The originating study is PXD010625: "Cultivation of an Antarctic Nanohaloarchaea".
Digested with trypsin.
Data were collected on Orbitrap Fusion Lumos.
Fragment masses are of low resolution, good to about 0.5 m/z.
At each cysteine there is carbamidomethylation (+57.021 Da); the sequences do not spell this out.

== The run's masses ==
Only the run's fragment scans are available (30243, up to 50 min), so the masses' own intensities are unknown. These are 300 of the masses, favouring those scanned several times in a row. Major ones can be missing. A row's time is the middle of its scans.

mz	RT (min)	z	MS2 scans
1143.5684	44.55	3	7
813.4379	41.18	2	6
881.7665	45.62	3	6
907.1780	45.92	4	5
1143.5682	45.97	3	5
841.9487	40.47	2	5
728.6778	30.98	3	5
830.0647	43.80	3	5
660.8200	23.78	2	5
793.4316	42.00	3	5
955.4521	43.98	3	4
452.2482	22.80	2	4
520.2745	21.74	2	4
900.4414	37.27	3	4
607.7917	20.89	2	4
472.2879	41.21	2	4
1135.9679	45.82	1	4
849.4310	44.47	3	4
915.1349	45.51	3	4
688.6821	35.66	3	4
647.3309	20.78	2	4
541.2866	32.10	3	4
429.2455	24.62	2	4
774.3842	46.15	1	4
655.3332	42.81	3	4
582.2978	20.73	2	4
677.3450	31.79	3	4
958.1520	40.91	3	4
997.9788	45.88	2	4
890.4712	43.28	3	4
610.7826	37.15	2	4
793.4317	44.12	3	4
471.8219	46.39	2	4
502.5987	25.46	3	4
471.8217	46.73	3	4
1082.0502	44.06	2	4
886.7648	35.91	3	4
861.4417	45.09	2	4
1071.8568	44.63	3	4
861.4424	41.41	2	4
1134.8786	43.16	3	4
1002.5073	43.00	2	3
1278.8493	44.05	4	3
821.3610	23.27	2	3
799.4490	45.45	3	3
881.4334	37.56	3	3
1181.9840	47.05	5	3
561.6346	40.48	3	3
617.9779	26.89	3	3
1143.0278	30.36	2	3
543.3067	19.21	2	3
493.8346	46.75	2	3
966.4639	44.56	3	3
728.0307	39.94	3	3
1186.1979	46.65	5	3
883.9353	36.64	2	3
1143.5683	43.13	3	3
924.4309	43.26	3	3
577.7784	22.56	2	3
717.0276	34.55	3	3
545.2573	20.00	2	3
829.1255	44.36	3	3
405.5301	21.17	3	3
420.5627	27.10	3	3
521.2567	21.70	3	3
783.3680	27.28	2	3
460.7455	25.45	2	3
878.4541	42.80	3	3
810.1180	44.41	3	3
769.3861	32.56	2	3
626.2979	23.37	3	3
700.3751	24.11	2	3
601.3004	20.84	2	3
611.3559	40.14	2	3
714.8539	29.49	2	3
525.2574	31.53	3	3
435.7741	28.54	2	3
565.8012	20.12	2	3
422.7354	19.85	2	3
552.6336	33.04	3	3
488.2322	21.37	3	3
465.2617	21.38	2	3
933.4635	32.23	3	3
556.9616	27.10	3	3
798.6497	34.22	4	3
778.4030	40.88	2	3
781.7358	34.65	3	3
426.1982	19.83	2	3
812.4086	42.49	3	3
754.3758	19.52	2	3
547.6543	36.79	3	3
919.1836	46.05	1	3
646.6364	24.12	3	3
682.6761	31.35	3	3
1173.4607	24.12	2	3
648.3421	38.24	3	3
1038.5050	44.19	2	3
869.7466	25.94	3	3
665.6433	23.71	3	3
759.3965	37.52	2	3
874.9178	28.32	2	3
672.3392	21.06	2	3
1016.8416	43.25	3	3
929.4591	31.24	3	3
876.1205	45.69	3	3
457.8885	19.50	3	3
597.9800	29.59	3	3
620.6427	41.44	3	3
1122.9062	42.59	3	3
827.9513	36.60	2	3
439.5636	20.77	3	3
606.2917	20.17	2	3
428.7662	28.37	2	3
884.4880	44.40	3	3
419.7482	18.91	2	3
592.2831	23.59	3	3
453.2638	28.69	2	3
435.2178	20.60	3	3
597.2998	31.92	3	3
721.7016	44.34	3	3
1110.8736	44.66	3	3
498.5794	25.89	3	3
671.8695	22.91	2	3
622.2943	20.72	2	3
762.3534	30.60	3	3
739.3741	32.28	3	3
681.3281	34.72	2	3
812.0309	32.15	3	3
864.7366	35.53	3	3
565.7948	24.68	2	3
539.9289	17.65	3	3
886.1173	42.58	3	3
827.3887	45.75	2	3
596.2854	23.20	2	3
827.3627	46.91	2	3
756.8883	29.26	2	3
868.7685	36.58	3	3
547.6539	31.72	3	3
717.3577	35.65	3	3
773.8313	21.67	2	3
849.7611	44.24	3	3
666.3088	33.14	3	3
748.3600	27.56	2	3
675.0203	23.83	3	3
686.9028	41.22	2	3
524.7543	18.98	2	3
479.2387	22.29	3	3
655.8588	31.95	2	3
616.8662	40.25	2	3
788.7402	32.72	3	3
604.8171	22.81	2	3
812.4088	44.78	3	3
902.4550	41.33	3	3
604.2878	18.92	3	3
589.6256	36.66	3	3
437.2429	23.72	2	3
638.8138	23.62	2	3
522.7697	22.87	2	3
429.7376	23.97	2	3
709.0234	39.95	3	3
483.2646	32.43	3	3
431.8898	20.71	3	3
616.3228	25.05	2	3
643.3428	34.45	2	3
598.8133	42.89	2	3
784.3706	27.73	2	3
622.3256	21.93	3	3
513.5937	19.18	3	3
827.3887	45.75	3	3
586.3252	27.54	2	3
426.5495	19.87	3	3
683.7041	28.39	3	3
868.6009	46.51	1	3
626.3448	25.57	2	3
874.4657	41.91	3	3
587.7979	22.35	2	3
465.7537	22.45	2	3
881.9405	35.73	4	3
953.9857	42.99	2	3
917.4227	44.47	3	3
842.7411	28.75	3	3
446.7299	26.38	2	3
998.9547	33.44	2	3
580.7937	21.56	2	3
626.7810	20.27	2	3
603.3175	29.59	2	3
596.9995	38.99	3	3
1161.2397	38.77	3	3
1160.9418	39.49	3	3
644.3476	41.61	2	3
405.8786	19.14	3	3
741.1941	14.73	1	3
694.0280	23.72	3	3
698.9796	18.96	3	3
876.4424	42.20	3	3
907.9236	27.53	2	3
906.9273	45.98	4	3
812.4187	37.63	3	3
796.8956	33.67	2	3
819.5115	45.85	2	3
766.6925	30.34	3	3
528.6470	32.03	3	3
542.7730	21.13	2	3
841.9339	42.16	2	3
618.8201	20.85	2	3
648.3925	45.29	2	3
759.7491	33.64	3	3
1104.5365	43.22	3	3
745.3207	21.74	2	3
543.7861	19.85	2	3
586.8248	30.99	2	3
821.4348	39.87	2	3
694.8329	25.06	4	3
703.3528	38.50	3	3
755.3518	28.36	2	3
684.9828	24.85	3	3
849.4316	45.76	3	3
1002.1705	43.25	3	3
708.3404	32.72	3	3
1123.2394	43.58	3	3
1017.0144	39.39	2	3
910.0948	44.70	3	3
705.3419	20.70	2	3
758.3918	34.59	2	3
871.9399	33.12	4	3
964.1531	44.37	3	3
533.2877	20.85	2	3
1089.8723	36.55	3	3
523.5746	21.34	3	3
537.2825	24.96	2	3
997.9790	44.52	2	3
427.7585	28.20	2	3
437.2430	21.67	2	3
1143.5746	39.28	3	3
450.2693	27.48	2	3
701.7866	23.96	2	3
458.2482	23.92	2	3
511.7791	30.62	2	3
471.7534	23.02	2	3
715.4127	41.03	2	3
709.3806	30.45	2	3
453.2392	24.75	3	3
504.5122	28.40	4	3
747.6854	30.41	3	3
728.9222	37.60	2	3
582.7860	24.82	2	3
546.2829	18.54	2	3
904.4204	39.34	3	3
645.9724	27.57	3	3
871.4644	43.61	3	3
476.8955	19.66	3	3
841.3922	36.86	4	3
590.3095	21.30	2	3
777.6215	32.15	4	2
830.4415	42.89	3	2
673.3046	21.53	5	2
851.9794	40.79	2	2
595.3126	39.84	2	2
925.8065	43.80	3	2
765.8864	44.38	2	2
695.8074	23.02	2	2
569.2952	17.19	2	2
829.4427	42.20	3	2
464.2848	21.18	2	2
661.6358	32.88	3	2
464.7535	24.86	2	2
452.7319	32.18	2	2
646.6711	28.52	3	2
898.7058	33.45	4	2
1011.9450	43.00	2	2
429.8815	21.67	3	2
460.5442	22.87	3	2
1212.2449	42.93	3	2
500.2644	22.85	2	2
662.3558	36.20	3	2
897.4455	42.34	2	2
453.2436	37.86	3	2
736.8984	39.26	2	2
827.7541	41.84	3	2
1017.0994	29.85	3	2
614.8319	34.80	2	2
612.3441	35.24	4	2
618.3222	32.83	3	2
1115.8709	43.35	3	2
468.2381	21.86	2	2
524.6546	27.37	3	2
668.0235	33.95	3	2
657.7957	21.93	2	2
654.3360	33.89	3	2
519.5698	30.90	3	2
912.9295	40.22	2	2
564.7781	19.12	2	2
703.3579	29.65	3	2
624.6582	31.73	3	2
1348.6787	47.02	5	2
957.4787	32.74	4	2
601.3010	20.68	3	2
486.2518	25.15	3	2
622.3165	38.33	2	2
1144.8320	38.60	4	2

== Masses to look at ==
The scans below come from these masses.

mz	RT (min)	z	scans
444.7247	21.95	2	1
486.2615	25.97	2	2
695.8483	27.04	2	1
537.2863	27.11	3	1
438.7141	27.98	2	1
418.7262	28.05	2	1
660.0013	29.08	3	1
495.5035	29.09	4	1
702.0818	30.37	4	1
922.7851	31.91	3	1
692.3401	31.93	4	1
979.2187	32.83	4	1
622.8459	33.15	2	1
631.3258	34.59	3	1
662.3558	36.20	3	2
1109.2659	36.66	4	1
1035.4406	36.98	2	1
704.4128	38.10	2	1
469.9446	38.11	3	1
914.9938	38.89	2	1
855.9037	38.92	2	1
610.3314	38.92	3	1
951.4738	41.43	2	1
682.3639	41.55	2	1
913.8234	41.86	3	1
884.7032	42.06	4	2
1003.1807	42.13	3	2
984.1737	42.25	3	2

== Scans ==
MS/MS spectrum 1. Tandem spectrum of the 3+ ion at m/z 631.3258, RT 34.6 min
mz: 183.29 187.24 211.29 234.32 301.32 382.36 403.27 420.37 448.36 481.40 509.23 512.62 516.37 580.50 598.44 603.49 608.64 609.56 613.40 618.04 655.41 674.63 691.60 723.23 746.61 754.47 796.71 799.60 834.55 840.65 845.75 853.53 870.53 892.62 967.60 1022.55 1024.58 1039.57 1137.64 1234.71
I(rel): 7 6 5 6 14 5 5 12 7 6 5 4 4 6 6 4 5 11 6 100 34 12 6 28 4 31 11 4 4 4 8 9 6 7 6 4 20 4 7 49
Plausible peptides:
1. GENFPIPLGNVVGGGEHAK [99%]
Matched peaks: 187.24 = b2, 301.32 = b3, 420.37 = a4, 448.36 = b4, 598.44 = y6, 618.04 = y13++, 655.41 = y7, 674.63 = y14++, 723.23 = y15++, 754.47 = y8, 796.71 = y16++, 840.65 = a8, 853.53 = y9 or y17++, 967.60 = y10, 1022.55 = b10-NH3, 1024.58 = y11, 1039.57 = b10, 1137.64 = y12, 1234.71 = y13

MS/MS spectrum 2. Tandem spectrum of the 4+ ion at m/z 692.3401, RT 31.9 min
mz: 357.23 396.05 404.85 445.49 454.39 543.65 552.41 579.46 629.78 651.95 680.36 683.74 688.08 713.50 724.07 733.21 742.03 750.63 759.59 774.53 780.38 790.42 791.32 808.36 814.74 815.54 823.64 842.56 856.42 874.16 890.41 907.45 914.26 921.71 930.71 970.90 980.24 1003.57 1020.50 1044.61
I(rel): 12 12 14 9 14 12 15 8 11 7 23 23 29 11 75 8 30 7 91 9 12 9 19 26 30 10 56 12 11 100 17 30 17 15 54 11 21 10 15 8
Plausible peptides:
1. QHGNNQEVLTQASTTLESDLRPGDR [99%]
Matched peaks: 357.23 = y6++, 404.85 = b7++, 454.39 = b8++, 579.46 = y10++, 651.95 = b12-H2O++, 680.36 = y12++, 688.08 = prec-H2O++++, 713.50 = y6, 724.07 = y13++, 750.63 = y14-H2O++, 759.59 = y14++, 780.38 = a7, 790.42 = b7-H2O, 791.32 = b7-NH3, 808.36 = b7, 823.64 = y15++, 874.16 = y16++, 890.41 = b8-NH3, 907.45 = b8, 930.71 = y17++, 980.24 = y18++, 1003.57 = b9-NH3, 1020.50 = b9

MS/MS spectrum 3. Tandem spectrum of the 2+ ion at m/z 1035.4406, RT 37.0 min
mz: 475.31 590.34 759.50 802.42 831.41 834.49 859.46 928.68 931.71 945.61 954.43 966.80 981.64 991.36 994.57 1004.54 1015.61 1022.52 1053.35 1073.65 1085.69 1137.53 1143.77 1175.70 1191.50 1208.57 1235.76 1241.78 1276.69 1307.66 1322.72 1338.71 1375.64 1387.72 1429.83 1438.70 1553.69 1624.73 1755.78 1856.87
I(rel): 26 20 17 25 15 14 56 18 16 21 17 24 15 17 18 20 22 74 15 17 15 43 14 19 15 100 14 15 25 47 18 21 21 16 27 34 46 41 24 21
Plausible peptides:
1. NVTMADMVADYGPDDWNR [99%]
Matched peaks: 475.31 = y3, 590.34 = y4, 802.42 = y6, 834.49 = a8, 859.46 = y7, 1004.54 = y8-H2O, 1022.52 = y8, 1137.53 = y9, 1191.50 = y10-NH3, 1208.57 = y10, 1307.66 = y11, 1438.70 = y12, 1553.69 = y13, 1624.73 = y14, 1755.78 = y15, 1856.87 = y16

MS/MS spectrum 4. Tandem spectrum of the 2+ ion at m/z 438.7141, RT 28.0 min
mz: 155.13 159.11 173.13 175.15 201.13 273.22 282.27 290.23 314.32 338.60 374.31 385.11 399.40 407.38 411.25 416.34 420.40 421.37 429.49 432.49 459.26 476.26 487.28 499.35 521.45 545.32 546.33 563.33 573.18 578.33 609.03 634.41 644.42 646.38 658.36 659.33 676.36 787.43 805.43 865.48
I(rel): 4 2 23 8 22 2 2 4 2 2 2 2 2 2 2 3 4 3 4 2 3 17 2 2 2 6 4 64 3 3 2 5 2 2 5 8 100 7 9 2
Plausible peptides:
1. AELSWDR [98%]
Matched peaks: 159.11 = imm. W, 173.13 = a2, 175.15 = y1, 201.13 = b2, 282.27 = y4++, 290.23 = y2, 314.32 = b3, 459.26 = y3-NH3, 476.26 = y3, 545.32 = y4-H2O, 563.33 = y4, 658.36 = y5-H2O, 659.33 = y5-NH3, 676.36 = y5, 787.43 = y6-H2O, 805.43 = y6

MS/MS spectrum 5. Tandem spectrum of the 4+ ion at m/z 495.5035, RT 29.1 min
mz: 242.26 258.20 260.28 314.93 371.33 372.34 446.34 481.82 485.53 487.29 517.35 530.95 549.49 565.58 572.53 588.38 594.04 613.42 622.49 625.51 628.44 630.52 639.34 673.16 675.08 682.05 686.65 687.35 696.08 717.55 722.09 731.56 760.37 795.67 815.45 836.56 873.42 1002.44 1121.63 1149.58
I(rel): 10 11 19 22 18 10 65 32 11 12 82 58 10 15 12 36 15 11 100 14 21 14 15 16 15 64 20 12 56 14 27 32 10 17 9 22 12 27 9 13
Plausible peptides:
1. LKEISYDHAEGFAAGELK as its M+1 isotope [99%]
Matched peaks: 242.26 = b2, 260.28 = y2, 371.33 = b3, 446.34 = y4, 517.35 = y5, 530.95 = b15+++, 565.58 = y11++, 588.38 = y6, 594.04 = b10++, 613.42 = b11-H2O++, 622.49 = b11++, 696.08 = b12++, 717.55 = y7-H2O or b6-NH3, 731.56 = b13++, 795.67 = b15++ or y15-H2O++

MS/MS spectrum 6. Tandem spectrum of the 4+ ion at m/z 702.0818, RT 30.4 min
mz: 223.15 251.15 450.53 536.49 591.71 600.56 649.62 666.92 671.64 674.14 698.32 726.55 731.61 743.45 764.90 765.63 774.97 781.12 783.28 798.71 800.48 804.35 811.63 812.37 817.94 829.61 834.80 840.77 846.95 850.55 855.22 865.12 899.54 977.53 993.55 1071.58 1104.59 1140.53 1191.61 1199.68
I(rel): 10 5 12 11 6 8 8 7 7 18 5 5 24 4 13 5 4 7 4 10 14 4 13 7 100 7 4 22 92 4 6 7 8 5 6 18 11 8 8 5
Plausible peptides: no peptide assigned

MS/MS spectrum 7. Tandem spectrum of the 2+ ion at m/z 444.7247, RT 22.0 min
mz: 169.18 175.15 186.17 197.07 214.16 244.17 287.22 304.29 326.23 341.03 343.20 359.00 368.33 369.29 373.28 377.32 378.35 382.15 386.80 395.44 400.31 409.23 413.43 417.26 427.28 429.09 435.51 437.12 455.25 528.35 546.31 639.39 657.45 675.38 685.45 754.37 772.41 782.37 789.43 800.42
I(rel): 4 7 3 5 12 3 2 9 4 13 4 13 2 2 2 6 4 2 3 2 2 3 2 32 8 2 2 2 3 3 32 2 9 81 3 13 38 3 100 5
Plausible peptides:
1. VNEELER [99%]
Matched peaks: 175.15 = y1, 186.17 = a2, 197.07 = b2-NH3, 214.16 = b2, 304.29 = y2, 326.23 = b3-NH3, 343.20 = b3, 395.44 = y6++, 400.31 = y3-NH3, 417.26 = y3, 455.25 = b4-NH3, 528.35 = y4-H2O, 546.31 = y4, 657.45 = y5-H2O, 675.38 = y5, 772.41 = y6-NH3, 789.43 = y6

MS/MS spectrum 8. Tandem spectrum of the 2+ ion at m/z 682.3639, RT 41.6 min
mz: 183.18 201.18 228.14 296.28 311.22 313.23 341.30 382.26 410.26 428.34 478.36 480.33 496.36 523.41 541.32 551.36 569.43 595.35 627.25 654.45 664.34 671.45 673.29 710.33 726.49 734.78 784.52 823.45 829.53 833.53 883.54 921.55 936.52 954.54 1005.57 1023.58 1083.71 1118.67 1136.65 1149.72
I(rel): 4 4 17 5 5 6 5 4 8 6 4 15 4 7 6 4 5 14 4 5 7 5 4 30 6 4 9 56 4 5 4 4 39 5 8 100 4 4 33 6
Plausible peptides:
1. AGVLSLLDDFGTR [99%]
Matched peaks: 228.14 = b3, 313.23 = a4, 341.30 = b4, 410.26 = b5-H2O, 428.34 = b5, 480.33 = y4, 523.41 = b6-H2O, 541.32 = b6, 595.35 = y5, 654.45 = b7, 710.33 = y6, 823.45 = y7, 936.52 = y8, 1005.57 = y9-H2O, 1023.58 = y9, 1118.67 = y10-H2O, 1136.65 = y10

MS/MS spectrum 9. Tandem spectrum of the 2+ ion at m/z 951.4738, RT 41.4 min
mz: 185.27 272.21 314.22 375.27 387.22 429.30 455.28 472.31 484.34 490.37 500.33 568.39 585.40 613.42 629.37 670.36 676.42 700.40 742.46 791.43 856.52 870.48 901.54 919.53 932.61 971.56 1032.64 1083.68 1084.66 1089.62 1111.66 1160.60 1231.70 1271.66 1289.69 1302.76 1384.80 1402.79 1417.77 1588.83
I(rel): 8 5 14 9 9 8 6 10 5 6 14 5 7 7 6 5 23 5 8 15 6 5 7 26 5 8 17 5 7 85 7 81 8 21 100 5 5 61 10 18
Plausible peptides:
1. LAEWLEAGLQDWDISR [99%]
Matched peaks: 185.27 = b2, 314.22 = b3, 375.27 = y3, 472.31 = a4 or y4-H2O, 490.37 = y4, 500.33 = b4, 585.40 = a5, 613.42 = b5, 676.42 = y5, 742.46 = b6, 791.43 = y6, 870.48 = b8, 901.54 = y7-H2O, 919.53 = y7, 1032.64 = y8, 1083.68 = a10, 1089.62 = y9, 1111.66 = b10, 1160.60 = y10, 1271.66 = y11-H2O, 1289.69 = y11, 1402.79 = y12, 1588.83 = y13

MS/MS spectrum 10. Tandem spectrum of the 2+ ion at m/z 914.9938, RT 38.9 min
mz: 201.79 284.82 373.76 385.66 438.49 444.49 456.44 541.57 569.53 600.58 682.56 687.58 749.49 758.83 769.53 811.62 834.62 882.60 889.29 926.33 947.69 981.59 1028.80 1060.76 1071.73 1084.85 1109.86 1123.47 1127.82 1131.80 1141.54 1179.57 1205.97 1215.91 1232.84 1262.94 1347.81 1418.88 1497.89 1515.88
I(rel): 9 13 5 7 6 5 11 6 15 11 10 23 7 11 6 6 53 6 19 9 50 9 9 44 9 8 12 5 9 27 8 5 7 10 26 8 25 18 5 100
Plausible peptides:
1. EAIPADTALLFSGVATPR [99%]
Matched peaks: 444.49 = y4, 569.53 = a6, 600.58 = y6, 687.58 = y7, 749.49 = y15-H2O++, 758.83 = y15++, 769.53 = b8, 834.62 = y8, 882.60 = b9, 947.69 = y9, 1060.76 = y10, 1131.80 = y11, 1232.84 = y12, 1347.81 = y13, 1418.88 = y14, 1497.89 = y15-H2O, 1515.88 = y15

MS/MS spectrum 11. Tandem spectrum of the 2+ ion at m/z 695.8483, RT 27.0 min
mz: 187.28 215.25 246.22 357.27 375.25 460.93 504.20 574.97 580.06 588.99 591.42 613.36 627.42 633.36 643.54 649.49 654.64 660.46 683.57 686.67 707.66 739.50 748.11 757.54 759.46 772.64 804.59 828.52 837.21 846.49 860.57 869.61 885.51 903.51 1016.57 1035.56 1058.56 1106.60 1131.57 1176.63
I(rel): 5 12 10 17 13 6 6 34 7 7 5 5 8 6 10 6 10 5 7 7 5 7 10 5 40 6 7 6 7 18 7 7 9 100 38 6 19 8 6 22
Plausible peptides:
1. LTCIGSPATDEVK [99%]
Matched peaks: 187.28 = a2, 215.25 = b2, 246.22 = y2, 357.27 = b3-H2O or y3-H2O, 375.25 = b3 or y3, 588.99 = y11++, 591.42 = y5, 759.46 = y7, 828.52 = y8-H2O, 846.49 = y8, 885.51 = y9-H2O, 903.51 = y9, 1016.57 = y10, 1176.63 = y11

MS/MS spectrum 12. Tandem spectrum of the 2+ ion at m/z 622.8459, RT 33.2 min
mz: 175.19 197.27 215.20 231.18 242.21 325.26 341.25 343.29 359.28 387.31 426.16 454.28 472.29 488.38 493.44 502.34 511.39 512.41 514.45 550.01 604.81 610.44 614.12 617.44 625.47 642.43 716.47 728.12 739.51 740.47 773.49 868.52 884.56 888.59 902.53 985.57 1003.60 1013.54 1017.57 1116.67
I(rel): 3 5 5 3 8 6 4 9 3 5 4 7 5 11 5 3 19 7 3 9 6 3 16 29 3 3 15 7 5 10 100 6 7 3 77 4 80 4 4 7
Plausible peptides:
1. GALTEGVETLVR [99%]
Matched peaks: 175.19 = y1, 242.21 = b3, 325.26 = b4-H2O, 343.29 = b4, 387.31 = y3, 454.28 = b5-H2O, 472.29 = b5, 488.38 = y4, 502.34 = y9++, 511.39 = b6-H2O, 512.41 = b6-H2O iso1, 550.01 = y10-H2O++, 610.44 = b7-H2O, 614.12 = prec-H2O++, 617.44 = y5, 716.47 = y6, 739.51 = b8-H2O, 773.49 = y7, 884.56 = y8-H2O, 902.53 = y8, 985.57 = y9-H2O, 1003.60 = y9, 1116.67 = y10

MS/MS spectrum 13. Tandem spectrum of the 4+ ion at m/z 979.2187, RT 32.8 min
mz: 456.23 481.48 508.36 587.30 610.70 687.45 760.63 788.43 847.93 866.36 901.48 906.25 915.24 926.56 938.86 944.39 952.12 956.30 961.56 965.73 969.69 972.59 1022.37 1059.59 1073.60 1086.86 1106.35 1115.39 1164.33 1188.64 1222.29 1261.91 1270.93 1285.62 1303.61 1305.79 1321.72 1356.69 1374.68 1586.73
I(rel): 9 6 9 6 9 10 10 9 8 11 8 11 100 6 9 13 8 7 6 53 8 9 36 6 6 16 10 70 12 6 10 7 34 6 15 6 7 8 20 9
Plausible peptides:
1. (ac)-SDASALTKQEDDAPDVGELTPPDRTLMGPGPSDVHPR [99%]
Matched peaks: 456.23 = b5-H2O, 481.48 = y9++, 508.36 = y4, 587.30 = b6, 760.63 = y14++, 788.43 = a8, 866.36 = y16++, 915.24 = y17++, 926.56 = b9-H2O, 961.56 = y9, 965.73 = y18++, 1022.37 = y19++, 1073.60 = b10, 1086.86 = y20++, 1115.39 = y21++, 1188.64 = b11, 1222.29 = y23++, 1261.91 = y24-H2O++, 1270.93 = y24++, 1285.62 = b12-H2O, 1303.61 = b12, 1356.69 = b13-H2O, 1374.68 = b13, 1586.73 = b15

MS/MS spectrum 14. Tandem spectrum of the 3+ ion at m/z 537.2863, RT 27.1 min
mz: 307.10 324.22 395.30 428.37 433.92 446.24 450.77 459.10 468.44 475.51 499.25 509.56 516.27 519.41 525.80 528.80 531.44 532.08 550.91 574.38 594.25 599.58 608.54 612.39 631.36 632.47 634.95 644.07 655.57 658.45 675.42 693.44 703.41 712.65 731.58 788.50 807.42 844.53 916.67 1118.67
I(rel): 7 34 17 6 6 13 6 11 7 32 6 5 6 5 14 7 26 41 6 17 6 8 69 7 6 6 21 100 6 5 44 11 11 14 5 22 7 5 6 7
Plausible peptides:
1. WHAPSDKLTQSIAR [99%]
Matched peaks: 324.22 = b2, 428.37 = y4-H2O, 446.24 = y4, 459.10 = y8++, 468.44 = b8++, 475.51 = y13+++, 516.27 = y9++, 531.44 = prec-H2O+++, 550.91 = y10-H2O++, 574.38 = y5, 599.58 = y11-H2O++, 608.54 = y11++, 634.95 = y12-H2O++, 644.07 = y12++, 658.45 = y6-NH3, 675.42 = y6, 703.41 = y13-H2O++, 712.65 = y13++, 788.50 = y7, 916.67 = y8, 1118.67 = y10

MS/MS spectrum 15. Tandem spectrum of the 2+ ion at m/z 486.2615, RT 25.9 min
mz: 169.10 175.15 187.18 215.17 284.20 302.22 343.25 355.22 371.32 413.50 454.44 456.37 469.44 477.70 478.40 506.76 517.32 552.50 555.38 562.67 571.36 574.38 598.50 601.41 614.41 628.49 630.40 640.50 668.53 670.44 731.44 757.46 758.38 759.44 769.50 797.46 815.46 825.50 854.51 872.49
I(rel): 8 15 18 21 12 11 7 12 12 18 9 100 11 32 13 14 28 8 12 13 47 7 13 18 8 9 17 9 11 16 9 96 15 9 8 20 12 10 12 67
Plausible peptides:
1. VDSVDPALR [99%]
Matched peaks: 175.15 = y1, 187.18 = a2, 215.17 = b2, 284.20 = b3-H2O, 302.22 = b3, 456.37 = y4, 477.70 = prec-H2O++, 571.36 = y5, 670.44 = y6, 757.46 = y7, 758.38 = y7 iso1, 797.46 = b8, 854.51 = y8-H2O, 872.49 = y8

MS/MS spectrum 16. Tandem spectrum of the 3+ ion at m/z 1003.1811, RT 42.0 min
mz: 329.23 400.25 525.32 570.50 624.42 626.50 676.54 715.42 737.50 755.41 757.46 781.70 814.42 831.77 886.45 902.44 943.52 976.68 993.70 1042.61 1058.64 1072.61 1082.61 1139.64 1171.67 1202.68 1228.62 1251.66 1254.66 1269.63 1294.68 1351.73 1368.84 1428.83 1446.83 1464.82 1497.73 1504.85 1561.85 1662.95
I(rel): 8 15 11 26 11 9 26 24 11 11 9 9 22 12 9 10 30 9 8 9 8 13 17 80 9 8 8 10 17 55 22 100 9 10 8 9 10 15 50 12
Plausible peptides: unknown

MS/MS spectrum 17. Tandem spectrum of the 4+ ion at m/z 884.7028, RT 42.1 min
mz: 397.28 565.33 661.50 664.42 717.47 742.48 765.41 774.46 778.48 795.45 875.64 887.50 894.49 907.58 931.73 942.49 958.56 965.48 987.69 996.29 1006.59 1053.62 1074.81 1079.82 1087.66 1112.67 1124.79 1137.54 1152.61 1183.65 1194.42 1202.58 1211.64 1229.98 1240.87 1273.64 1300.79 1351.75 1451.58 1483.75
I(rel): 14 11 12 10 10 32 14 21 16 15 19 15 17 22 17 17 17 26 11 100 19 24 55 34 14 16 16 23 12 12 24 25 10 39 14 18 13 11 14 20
Plausible peptides:
1. LAGADLSRVDLAPHGFQLEPALDALAETVSDDTK [90%]
Matched peaks: 565.33 = y5, 664.42 = y6, 765.41 = y7, 894.49 = y8 or y17++, 931.73 = b18++, 958.56 = y18++ or b28+++, 965.48 = y9, 996.29 = b19++, 1079.82 = b21++, 1194.42 = b23++, 1229.98 = b24++

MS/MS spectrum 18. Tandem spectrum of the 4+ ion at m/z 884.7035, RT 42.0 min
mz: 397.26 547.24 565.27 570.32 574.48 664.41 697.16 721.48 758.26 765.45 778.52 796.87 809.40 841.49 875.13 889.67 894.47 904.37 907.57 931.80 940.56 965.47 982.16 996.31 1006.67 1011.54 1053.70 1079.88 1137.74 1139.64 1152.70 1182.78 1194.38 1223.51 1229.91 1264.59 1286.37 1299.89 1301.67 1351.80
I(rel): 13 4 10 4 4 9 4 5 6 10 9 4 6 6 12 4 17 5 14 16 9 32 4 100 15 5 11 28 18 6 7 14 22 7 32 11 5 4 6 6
The same precursor as scan 17 and at about the same time. Recurring here: scan 17's b19++, b21++, b23++, b24++, y5, y6, y7 and y9.
Plausible peptides:
1. LAGADLSRVDLAPHGFQLEPALDALAETVSDDTK [90%]
Matched peaks: 547.24 = y5-H2O, 565.27 = y5, 664.41 = y6, 765.45 = y7, 875.13 = b17++, 894.47 = y8, 931.80 = b18++, 965.47 = y9, 996.31 = b19++, 1079.88 = b21++, 1182.78 = b12, 1194.38 = b23++, 1229.91 = b24++, 1264.59 = y12, 1286.37 = b25++

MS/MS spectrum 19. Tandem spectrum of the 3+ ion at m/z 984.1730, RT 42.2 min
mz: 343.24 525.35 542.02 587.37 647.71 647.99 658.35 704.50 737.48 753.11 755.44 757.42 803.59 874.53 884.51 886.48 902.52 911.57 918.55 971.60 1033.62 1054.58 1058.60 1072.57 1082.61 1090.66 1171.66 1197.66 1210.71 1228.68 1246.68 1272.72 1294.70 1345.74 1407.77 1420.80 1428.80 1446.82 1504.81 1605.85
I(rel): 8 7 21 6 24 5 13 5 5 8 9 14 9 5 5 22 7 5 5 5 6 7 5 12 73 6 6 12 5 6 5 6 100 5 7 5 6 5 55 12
Plausible peptides:
1. GVPSINLTEFSTVTPLPDPVEVAEDAPR [99%]
Matched peaks: 343.24 = y3, 542.02 = y10++, 587.37 = y5, 647.71 = y12++, 658.35 = y6, 704.50 = y13++, 753.11 = y14++, 757.42 = y7, 803.59 = y15++, 886.48 = y8, 911.57 = b9, 1058.60 = b10, 1082.61 = y10, 1197.66 = y11, 1228.68 = b12-H2O, 1246.68 = b12, 1294.70 = y12, 1345.74 = b13, 1407.77 = y13, 1428.80 = b14-H2O, 1446.82 = b14, 1504.81 = y14, 1605.85 = y15

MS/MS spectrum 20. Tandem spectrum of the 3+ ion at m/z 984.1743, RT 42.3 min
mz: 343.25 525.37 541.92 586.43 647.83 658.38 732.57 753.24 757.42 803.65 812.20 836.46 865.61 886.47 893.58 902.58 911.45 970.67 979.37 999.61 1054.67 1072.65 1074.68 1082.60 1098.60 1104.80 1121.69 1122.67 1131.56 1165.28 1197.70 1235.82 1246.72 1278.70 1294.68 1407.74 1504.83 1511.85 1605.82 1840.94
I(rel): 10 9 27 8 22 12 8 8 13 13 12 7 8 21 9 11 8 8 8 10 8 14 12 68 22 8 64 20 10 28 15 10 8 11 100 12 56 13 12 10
The same precursor as scan 19 and at about the same time. The peaks in common include scan 19's y11, y12, y12++, y13, y14, y14++, y15 and y15++.
Plausible peptides:
1. GVPSINLTEFSTVTPLPDPVEVAEDAPR [90%]
Matched peaks: 343.25 = y3, 541.92 = y10++, 647.83 = y12++, 658.38 = y6, 753.24 = y14++, 757.42 = y7, 803.65 = y15++, 886.47 = y8, 893.58 = b9-H2O, 911.45 = b9, 1082.60 = y10, 1197.70 = y11, 1246.72 = b12, 1294.68 = y12, 1407.74 = y13, 1504.83 = y14, 1605.82 = y15

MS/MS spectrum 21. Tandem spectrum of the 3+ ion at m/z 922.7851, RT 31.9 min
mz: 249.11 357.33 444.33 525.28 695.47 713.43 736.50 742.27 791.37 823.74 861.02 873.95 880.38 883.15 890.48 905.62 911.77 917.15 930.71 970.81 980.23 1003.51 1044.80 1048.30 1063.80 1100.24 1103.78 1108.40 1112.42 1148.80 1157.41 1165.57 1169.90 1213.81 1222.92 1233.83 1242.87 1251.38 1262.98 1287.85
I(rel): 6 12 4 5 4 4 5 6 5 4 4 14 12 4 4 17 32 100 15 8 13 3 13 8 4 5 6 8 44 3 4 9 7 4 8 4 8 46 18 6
The same neutral mass as scan 2, in a different charge state and at about the same time. Recurring here: that scan's y6, y6++, y15++, y16++, y17++ and y18++.
Plausible peptides:
1. QHGNNQEVLTQASTTLESDLRPGDR [99%]
Matched peaks: 249.11 = b2-NH3, 357.33 = y6++, 444.33 = y4, 713.43 = y6, 791.37 = b7-NH3, 823.74 = y15++, 873.95 = y16++, 880.38 = y24+++, 890.48 = b8-NH3, 917.15 = prec-H2O+++, 930.71 = y17++, 980.23 = y18++, 1003.51 = b9-NH3, 1044.80 = y19++, 1108.40 = y20++, 1165.57 = y21++, 1213.81 = y22-H2O++, 1222.92 = y22++, 1251.38 = y23++, 1287.85 = b24-H2O++

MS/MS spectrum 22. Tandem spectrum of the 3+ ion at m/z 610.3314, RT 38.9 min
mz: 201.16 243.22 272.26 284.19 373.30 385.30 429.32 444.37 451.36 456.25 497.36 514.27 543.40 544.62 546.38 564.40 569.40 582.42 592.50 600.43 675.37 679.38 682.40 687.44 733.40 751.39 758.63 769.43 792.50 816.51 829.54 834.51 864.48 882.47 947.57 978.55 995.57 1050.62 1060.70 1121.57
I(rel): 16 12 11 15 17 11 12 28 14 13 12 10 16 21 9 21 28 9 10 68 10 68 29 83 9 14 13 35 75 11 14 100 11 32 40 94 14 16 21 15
Same neutral mass as scan 10, in a different charge state and at about the same time. Shared peaks include scan 10's b9, y4, y6, y7, y8, y9, y10 and y15++.
Plausible peptides:
1. EAIPADTALLFSGVATPR [99%]
Matched peaks: 201.16 = b2, 272.26 = y2, 373.30 = y3, 385.30 = b8++, 444.37 = y4, 543.40 = y5, 569.40 = a6, 582.42 = y6-H2O, 600.43 = y6, 687.44 = y7, 751.39 = b8-H2O, 758.63 = y15++, 769.43 = b8, 816.51 = y8-H2O, 834.51 = y8, 864.48 = b9-H2O, 882.47 = b9, 947.57 = y9, 995.57 = b10, 1060.70 = y10

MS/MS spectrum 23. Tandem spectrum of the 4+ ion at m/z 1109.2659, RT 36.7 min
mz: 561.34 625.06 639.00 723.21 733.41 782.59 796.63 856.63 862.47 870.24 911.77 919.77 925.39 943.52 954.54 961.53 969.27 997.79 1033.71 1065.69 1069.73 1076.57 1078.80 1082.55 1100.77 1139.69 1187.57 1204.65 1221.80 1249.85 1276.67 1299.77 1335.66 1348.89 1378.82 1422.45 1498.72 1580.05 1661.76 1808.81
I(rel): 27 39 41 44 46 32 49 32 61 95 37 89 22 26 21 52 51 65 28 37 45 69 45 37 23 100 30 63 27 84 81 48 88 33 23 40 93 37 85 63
Plausible peptides:
1. LLGQHFEEQGHPAFFVVGYPDEKFYYMQDVEGDDIASR [99%]
Matched peaks: 561.34 = y5, 639.00 = b11++, 723.21 = b13++, 733.41 = y7, 796.63 = b14++, 862.47 = y8, 870.24 = b15++, 919.77 = b16++, 925.39 = b24+++, 943.52 = y9-H2O, 954.54 = b8, 961.53 = y9, 969.27 = b17++ or y16++, 997.79 = b18++ or y25+++, 1033.71 = y17++, 1076.57 = y10, 1082.55 = b9, 1139.69 = y19++ or b10, 1204.65 = y11, 1249.85 = b22++ or y21++, 1276.67 = b11, 1335.66 = y12, 1348.89 = y23++, 1422.45 = y24++, 1498.72 = y13, 1580.05 = y27++, 1661.76 = y14, 1808.81 = y15

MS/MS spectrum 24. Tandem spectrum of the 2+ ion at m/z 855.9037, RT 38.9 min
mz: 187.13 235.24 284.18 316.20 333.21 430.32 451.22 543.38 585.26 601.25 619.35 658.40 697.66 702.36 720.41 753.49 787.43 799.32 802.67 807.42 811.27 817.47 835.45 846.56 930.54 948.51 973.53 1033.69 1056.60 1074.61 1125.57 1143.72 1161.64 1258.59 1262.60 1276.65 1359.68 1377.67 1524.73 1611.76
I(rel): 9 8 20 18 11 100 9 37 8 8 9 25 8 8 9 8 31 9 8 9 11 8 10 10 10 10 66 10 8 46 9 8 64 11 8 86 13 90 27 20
Plausible peptides:
1. VSFTDSTWEDLPWK [99%]
Matched peaks: 187.13 = b2, 316.20 = b3-H2O or y2-NH3, 333.21 = y2, 430.32 = y3, 543.38 = y4, 619.35 = b6-H2O, 658.40 = y5, 720.41 = b7-H2O, 787.43 = y6, 973.53 = y7, 1056.60 = y8-H2O, 1074.61 = y8, 1143.72 = y9-H2O, 1161.64 = y9, 1258.59 = y10-H2O, 1276.65 = y10, 1359.68 = y11-H2O, 1377.67 = y11, 1524.73 = y12, 1611.76 = y13

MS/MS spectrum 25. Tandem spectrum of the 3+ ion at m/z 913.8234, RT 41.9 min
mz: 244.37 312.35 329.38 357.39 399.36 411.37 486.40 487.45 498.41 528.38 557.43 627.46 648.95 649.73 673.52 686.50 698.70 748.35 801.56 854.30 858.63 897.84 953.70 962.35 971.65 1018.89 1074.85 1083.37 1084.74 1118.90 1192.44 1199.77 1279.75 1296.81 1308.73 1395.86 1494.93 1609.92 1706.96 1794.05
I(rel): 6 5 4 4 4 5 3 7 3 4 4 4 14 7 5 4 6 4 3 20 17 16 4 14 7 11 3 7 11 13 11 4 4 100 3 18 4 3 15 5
Plausible peptides:
1. SVGLFAEIESPDVVPDLIGKADAQLR [99%]
Matched peaks: 329.38 = a4, 357.39 = b4, 399.36 = y3-NH3, 487.45 = y4, 557.43 = b6-H2O, 648.95 = y12++, 673.52 = y6, 686.50 = b7-H2O, 698.70 = y13++, 748.35 = y14++, 801.56 = y7, 854.30 = y16++, 858.63 = y8, 897.84 = y17++, 962.35 = y18++, 971.65 = y9, 1018.89 = y19++, 1083.37 = y20++, 1084.74 = y10, 1118.90 = y21++, 1192.44 = y22++, 1199.77 = y11, 1279.75 = y12-NH3, 1296.81 = y12, 1395.86 = y13, 1494.93 = y14, 1609.92 = y15, 1706.96 = y16, 1794.05 = y17

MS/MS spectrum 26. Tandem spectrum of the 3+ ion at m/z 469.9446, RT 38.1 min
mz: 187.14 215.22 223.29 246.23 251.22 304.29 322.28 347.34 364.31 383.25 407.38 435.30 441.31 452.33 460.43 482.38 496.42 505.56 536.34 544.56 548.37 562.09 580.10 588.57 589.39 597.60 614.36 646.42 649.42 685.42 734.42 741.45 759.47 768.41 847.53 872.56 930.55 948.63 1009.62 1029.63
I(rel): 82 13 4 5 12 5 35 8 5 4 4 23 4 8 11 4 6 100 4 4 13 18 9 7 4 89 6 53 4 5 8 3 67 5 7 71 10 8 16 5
Plausible peptides:
1. DVALHLLGELTVK [99%]
Matched peaks: 187.14 = a2, 215.22 = b2, 246.23 = y2, 347.34 = y3, 460.43 = y4, 496.42 = y9-H2O++, 505.56 = y9++, 536.34 = b5, 562.09 = y10++, 588.57 = y11-H2O++, 597.60 = y11++, 646.42 = y6, 649.42 = b6, 759.47 = y7, 872.56 = y8, 930.55 = b9-H2O, 948.63 = b9, 1009.62 = y9

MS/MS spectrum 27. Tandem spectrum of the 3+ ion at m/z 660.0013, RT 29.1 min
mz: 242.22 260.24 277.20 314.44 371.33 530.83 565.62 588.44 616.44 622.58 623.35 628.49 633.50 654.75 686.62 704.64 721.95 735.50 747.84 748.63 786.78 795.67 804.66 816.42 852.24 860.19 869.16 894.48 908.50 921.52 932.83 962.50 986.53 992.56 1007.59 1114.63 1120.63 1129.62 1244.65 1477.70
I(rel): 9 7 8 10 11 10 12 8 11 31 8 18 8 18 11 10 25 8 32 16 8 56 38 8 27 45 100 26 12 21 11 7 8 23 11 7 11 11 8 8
Plausible peptides:
1. LKEISYDHAEGFAAGELK [99%]
Matched peaks: 242.22 = b2, 260.24 = y2, 277.20 = b5-H2O++, 371.33 = b3 or y3-H2O, 530.83 = b15+++ or y15-H2O+++, 565.62 = y11++, 588.44 = y6, 622.58 = b11++ or y17+++, 704.64 = y13++, 735.50 = y7, 747.84 = y14++, 795.67 = b15++, 804.66 = y15++, 860.19 = b16++, 869.16 = y16++, 921.52 = y9, 932.83 = y17++, 986.53 = b8, 992.56 = y10, 1129.62 = y11, 1244.65 = y12, 1477.70 = y14-NH3

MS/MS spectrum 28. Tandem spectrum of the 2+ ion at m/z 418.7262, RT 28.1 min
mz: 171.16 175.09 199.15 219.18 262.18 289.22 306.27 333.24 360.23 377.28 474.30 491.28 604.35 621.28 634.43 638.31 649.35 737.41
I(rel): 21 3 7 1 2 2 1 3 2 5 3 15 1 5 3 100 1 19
Plausible peptides:
1. VVFNAMR [99%]
Matched peaks: 171.16 = a2, 175.09 = y1, 199.15 = b2, 306.27 = y2, 360.23 = y3-NH3, 377.28 = y3, 474.30 = y4-NH3, 491.28 = y4, 621.28 = y5-NH3, 634.43 = a6, 638.31 = y5, 737.41 = y6

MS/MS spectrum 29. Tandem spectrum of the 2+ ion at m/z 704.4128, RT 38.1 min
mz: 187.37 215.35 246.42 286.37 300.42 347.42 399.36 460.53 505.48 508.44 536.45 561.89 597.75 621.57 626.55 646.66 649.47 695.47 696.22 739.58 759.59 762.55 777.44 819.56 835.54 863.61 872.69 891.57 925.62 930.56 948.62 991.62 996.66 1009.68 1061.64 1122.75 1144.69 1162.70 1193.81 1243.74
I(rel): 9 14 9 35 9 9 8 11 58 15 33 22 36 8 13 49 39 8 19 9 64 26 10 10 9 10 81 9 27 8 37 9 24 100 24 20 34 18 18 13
Same neutral mass as scan 26, in a different charge state and at about the same time. The peaks in common include scan 26's y4, y6, y7, y8, y9, y9++, y10++ and y11++.
Plausible peptides:
1. DVALHLLGELTVK [99%]
Matched peaks: 215.35 = b2, 246.42 = y2, 286.37 = b3, 347.42 = y3, 399.36 = b4, 460.53 = y4, 505.48 = y9++, 508.44 = a5, 536.45 = b5, 561.89 = y10++, 597.75 = y11++, 621.57 = a6, 646.66 = y6, 649.47 = b6, 695.47 = prec-H2O++, 759.59 = y7, 762.55 = b7, 819.56 = b8, 872.69 = y8, 930.56 = b9-H2O, 948.62 = b9, 991.62 = y9-H2O, 1009.68 = y9, 1061.64 = b10, 1122.75 = y10, 1144.69 = b11-H2O, 1162.70 = b11, 1193.81 = y11, 1243.74 = b12-H2O

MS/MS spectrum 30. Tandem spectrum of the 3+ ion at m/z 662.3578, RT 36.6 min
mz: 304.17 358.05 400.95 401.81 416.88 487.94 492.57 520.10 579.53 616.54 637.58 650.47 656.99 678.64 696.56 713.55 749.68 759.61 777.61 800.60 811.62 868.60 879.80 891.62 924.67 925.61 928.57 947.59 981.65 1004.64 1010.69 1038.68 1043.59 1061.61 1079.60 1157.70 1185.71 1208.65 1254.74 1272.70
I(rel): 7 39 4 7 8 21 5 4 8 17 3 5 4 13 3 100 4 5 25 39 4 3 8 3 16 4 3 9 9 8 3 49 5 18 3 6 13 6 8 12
Plausible peptides:
1. IGALHSVVFGGFSPEALGAR [99%]
Matched peaks: 400.95 = y8++, 520.10 = b11++, 579.53 = b6, 616.54 = y6, 678.64 = b7, 696.56 = y7-NH3, 713.55 = y7, 759.61 = b8-H2O, 777.61 = b8, 800.60 = y8, 924.67 = b9, 925.61 = b9 iso1, 947.59 = y9, 981.65 = b10, 1004.64 = y10, 1038.68 = b11, 1043.59 = y11-H2O, 1061.61 = y11, 1185.71 = b12, 1208.65 = y12, 1254.74 = b13-H2O, 1272.70 = b13

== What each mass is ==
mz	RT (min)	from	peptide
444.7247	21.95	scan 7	VNEELER
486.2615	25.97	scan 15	VDSVDPALR
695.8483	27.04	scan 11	LTCIGSPATDEVK
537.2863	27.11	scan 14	WHAPSDKLTQSIAR
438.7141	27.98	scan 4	AELSWDR
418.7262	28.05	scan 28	VVFNAMR
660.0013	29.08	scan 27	LKEISYDHAEGFAAGELK
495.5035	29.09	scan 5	LKEISYDHAEGFAAGELK as its M+1 isotope
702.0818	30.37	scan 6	unknown
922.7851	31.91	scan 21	QHGNNQEVLTQASTTLESDLRPGDR
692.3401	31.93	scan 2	QHGNNQEVLTQASTTLESDLRPGDR
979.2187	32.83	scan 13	(ac)-SDASALTKQEDDAPDVGELTPPDRTLMGPGPSDVHPR
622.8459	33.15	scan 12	GALTEGVETLVR
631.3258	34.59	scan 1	GENFPIPLGNVVGGGEHAK
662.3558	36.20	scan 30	IGALHSVVFGGFSPEALGAR
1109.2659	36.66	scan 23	LLGQHFEEQGHPAFFVVGYPDEKFYYMQDVEGDDIASR
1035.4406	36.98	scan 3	NVTMADMVADYGPDDWNR
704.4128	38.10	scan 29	DVALHLLGELTVK
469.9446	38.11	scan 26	DVALHLLGELTVK
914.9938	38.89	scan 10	EAIPADTALLFSGVATPR
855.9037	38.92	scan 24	VSFTDSTWEDLPWK
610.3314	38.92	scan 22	EAIPADTALLFSGVATPR
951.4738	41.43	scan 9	LAEWLEAGLQDWDISR
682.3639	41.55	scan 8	AGVLSLLDDFGTR
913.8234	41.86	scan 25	SVGLFAEIESPDVVPDLIGKADAQLR
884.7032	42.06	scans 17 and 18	LAGADLSRVDLAPHGFQLEPALDALAETVSDDTK
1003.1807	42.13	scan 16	unknown
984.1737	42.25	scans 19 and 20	GVPSINLTEFSTVTPLPDPVEVAEDAPR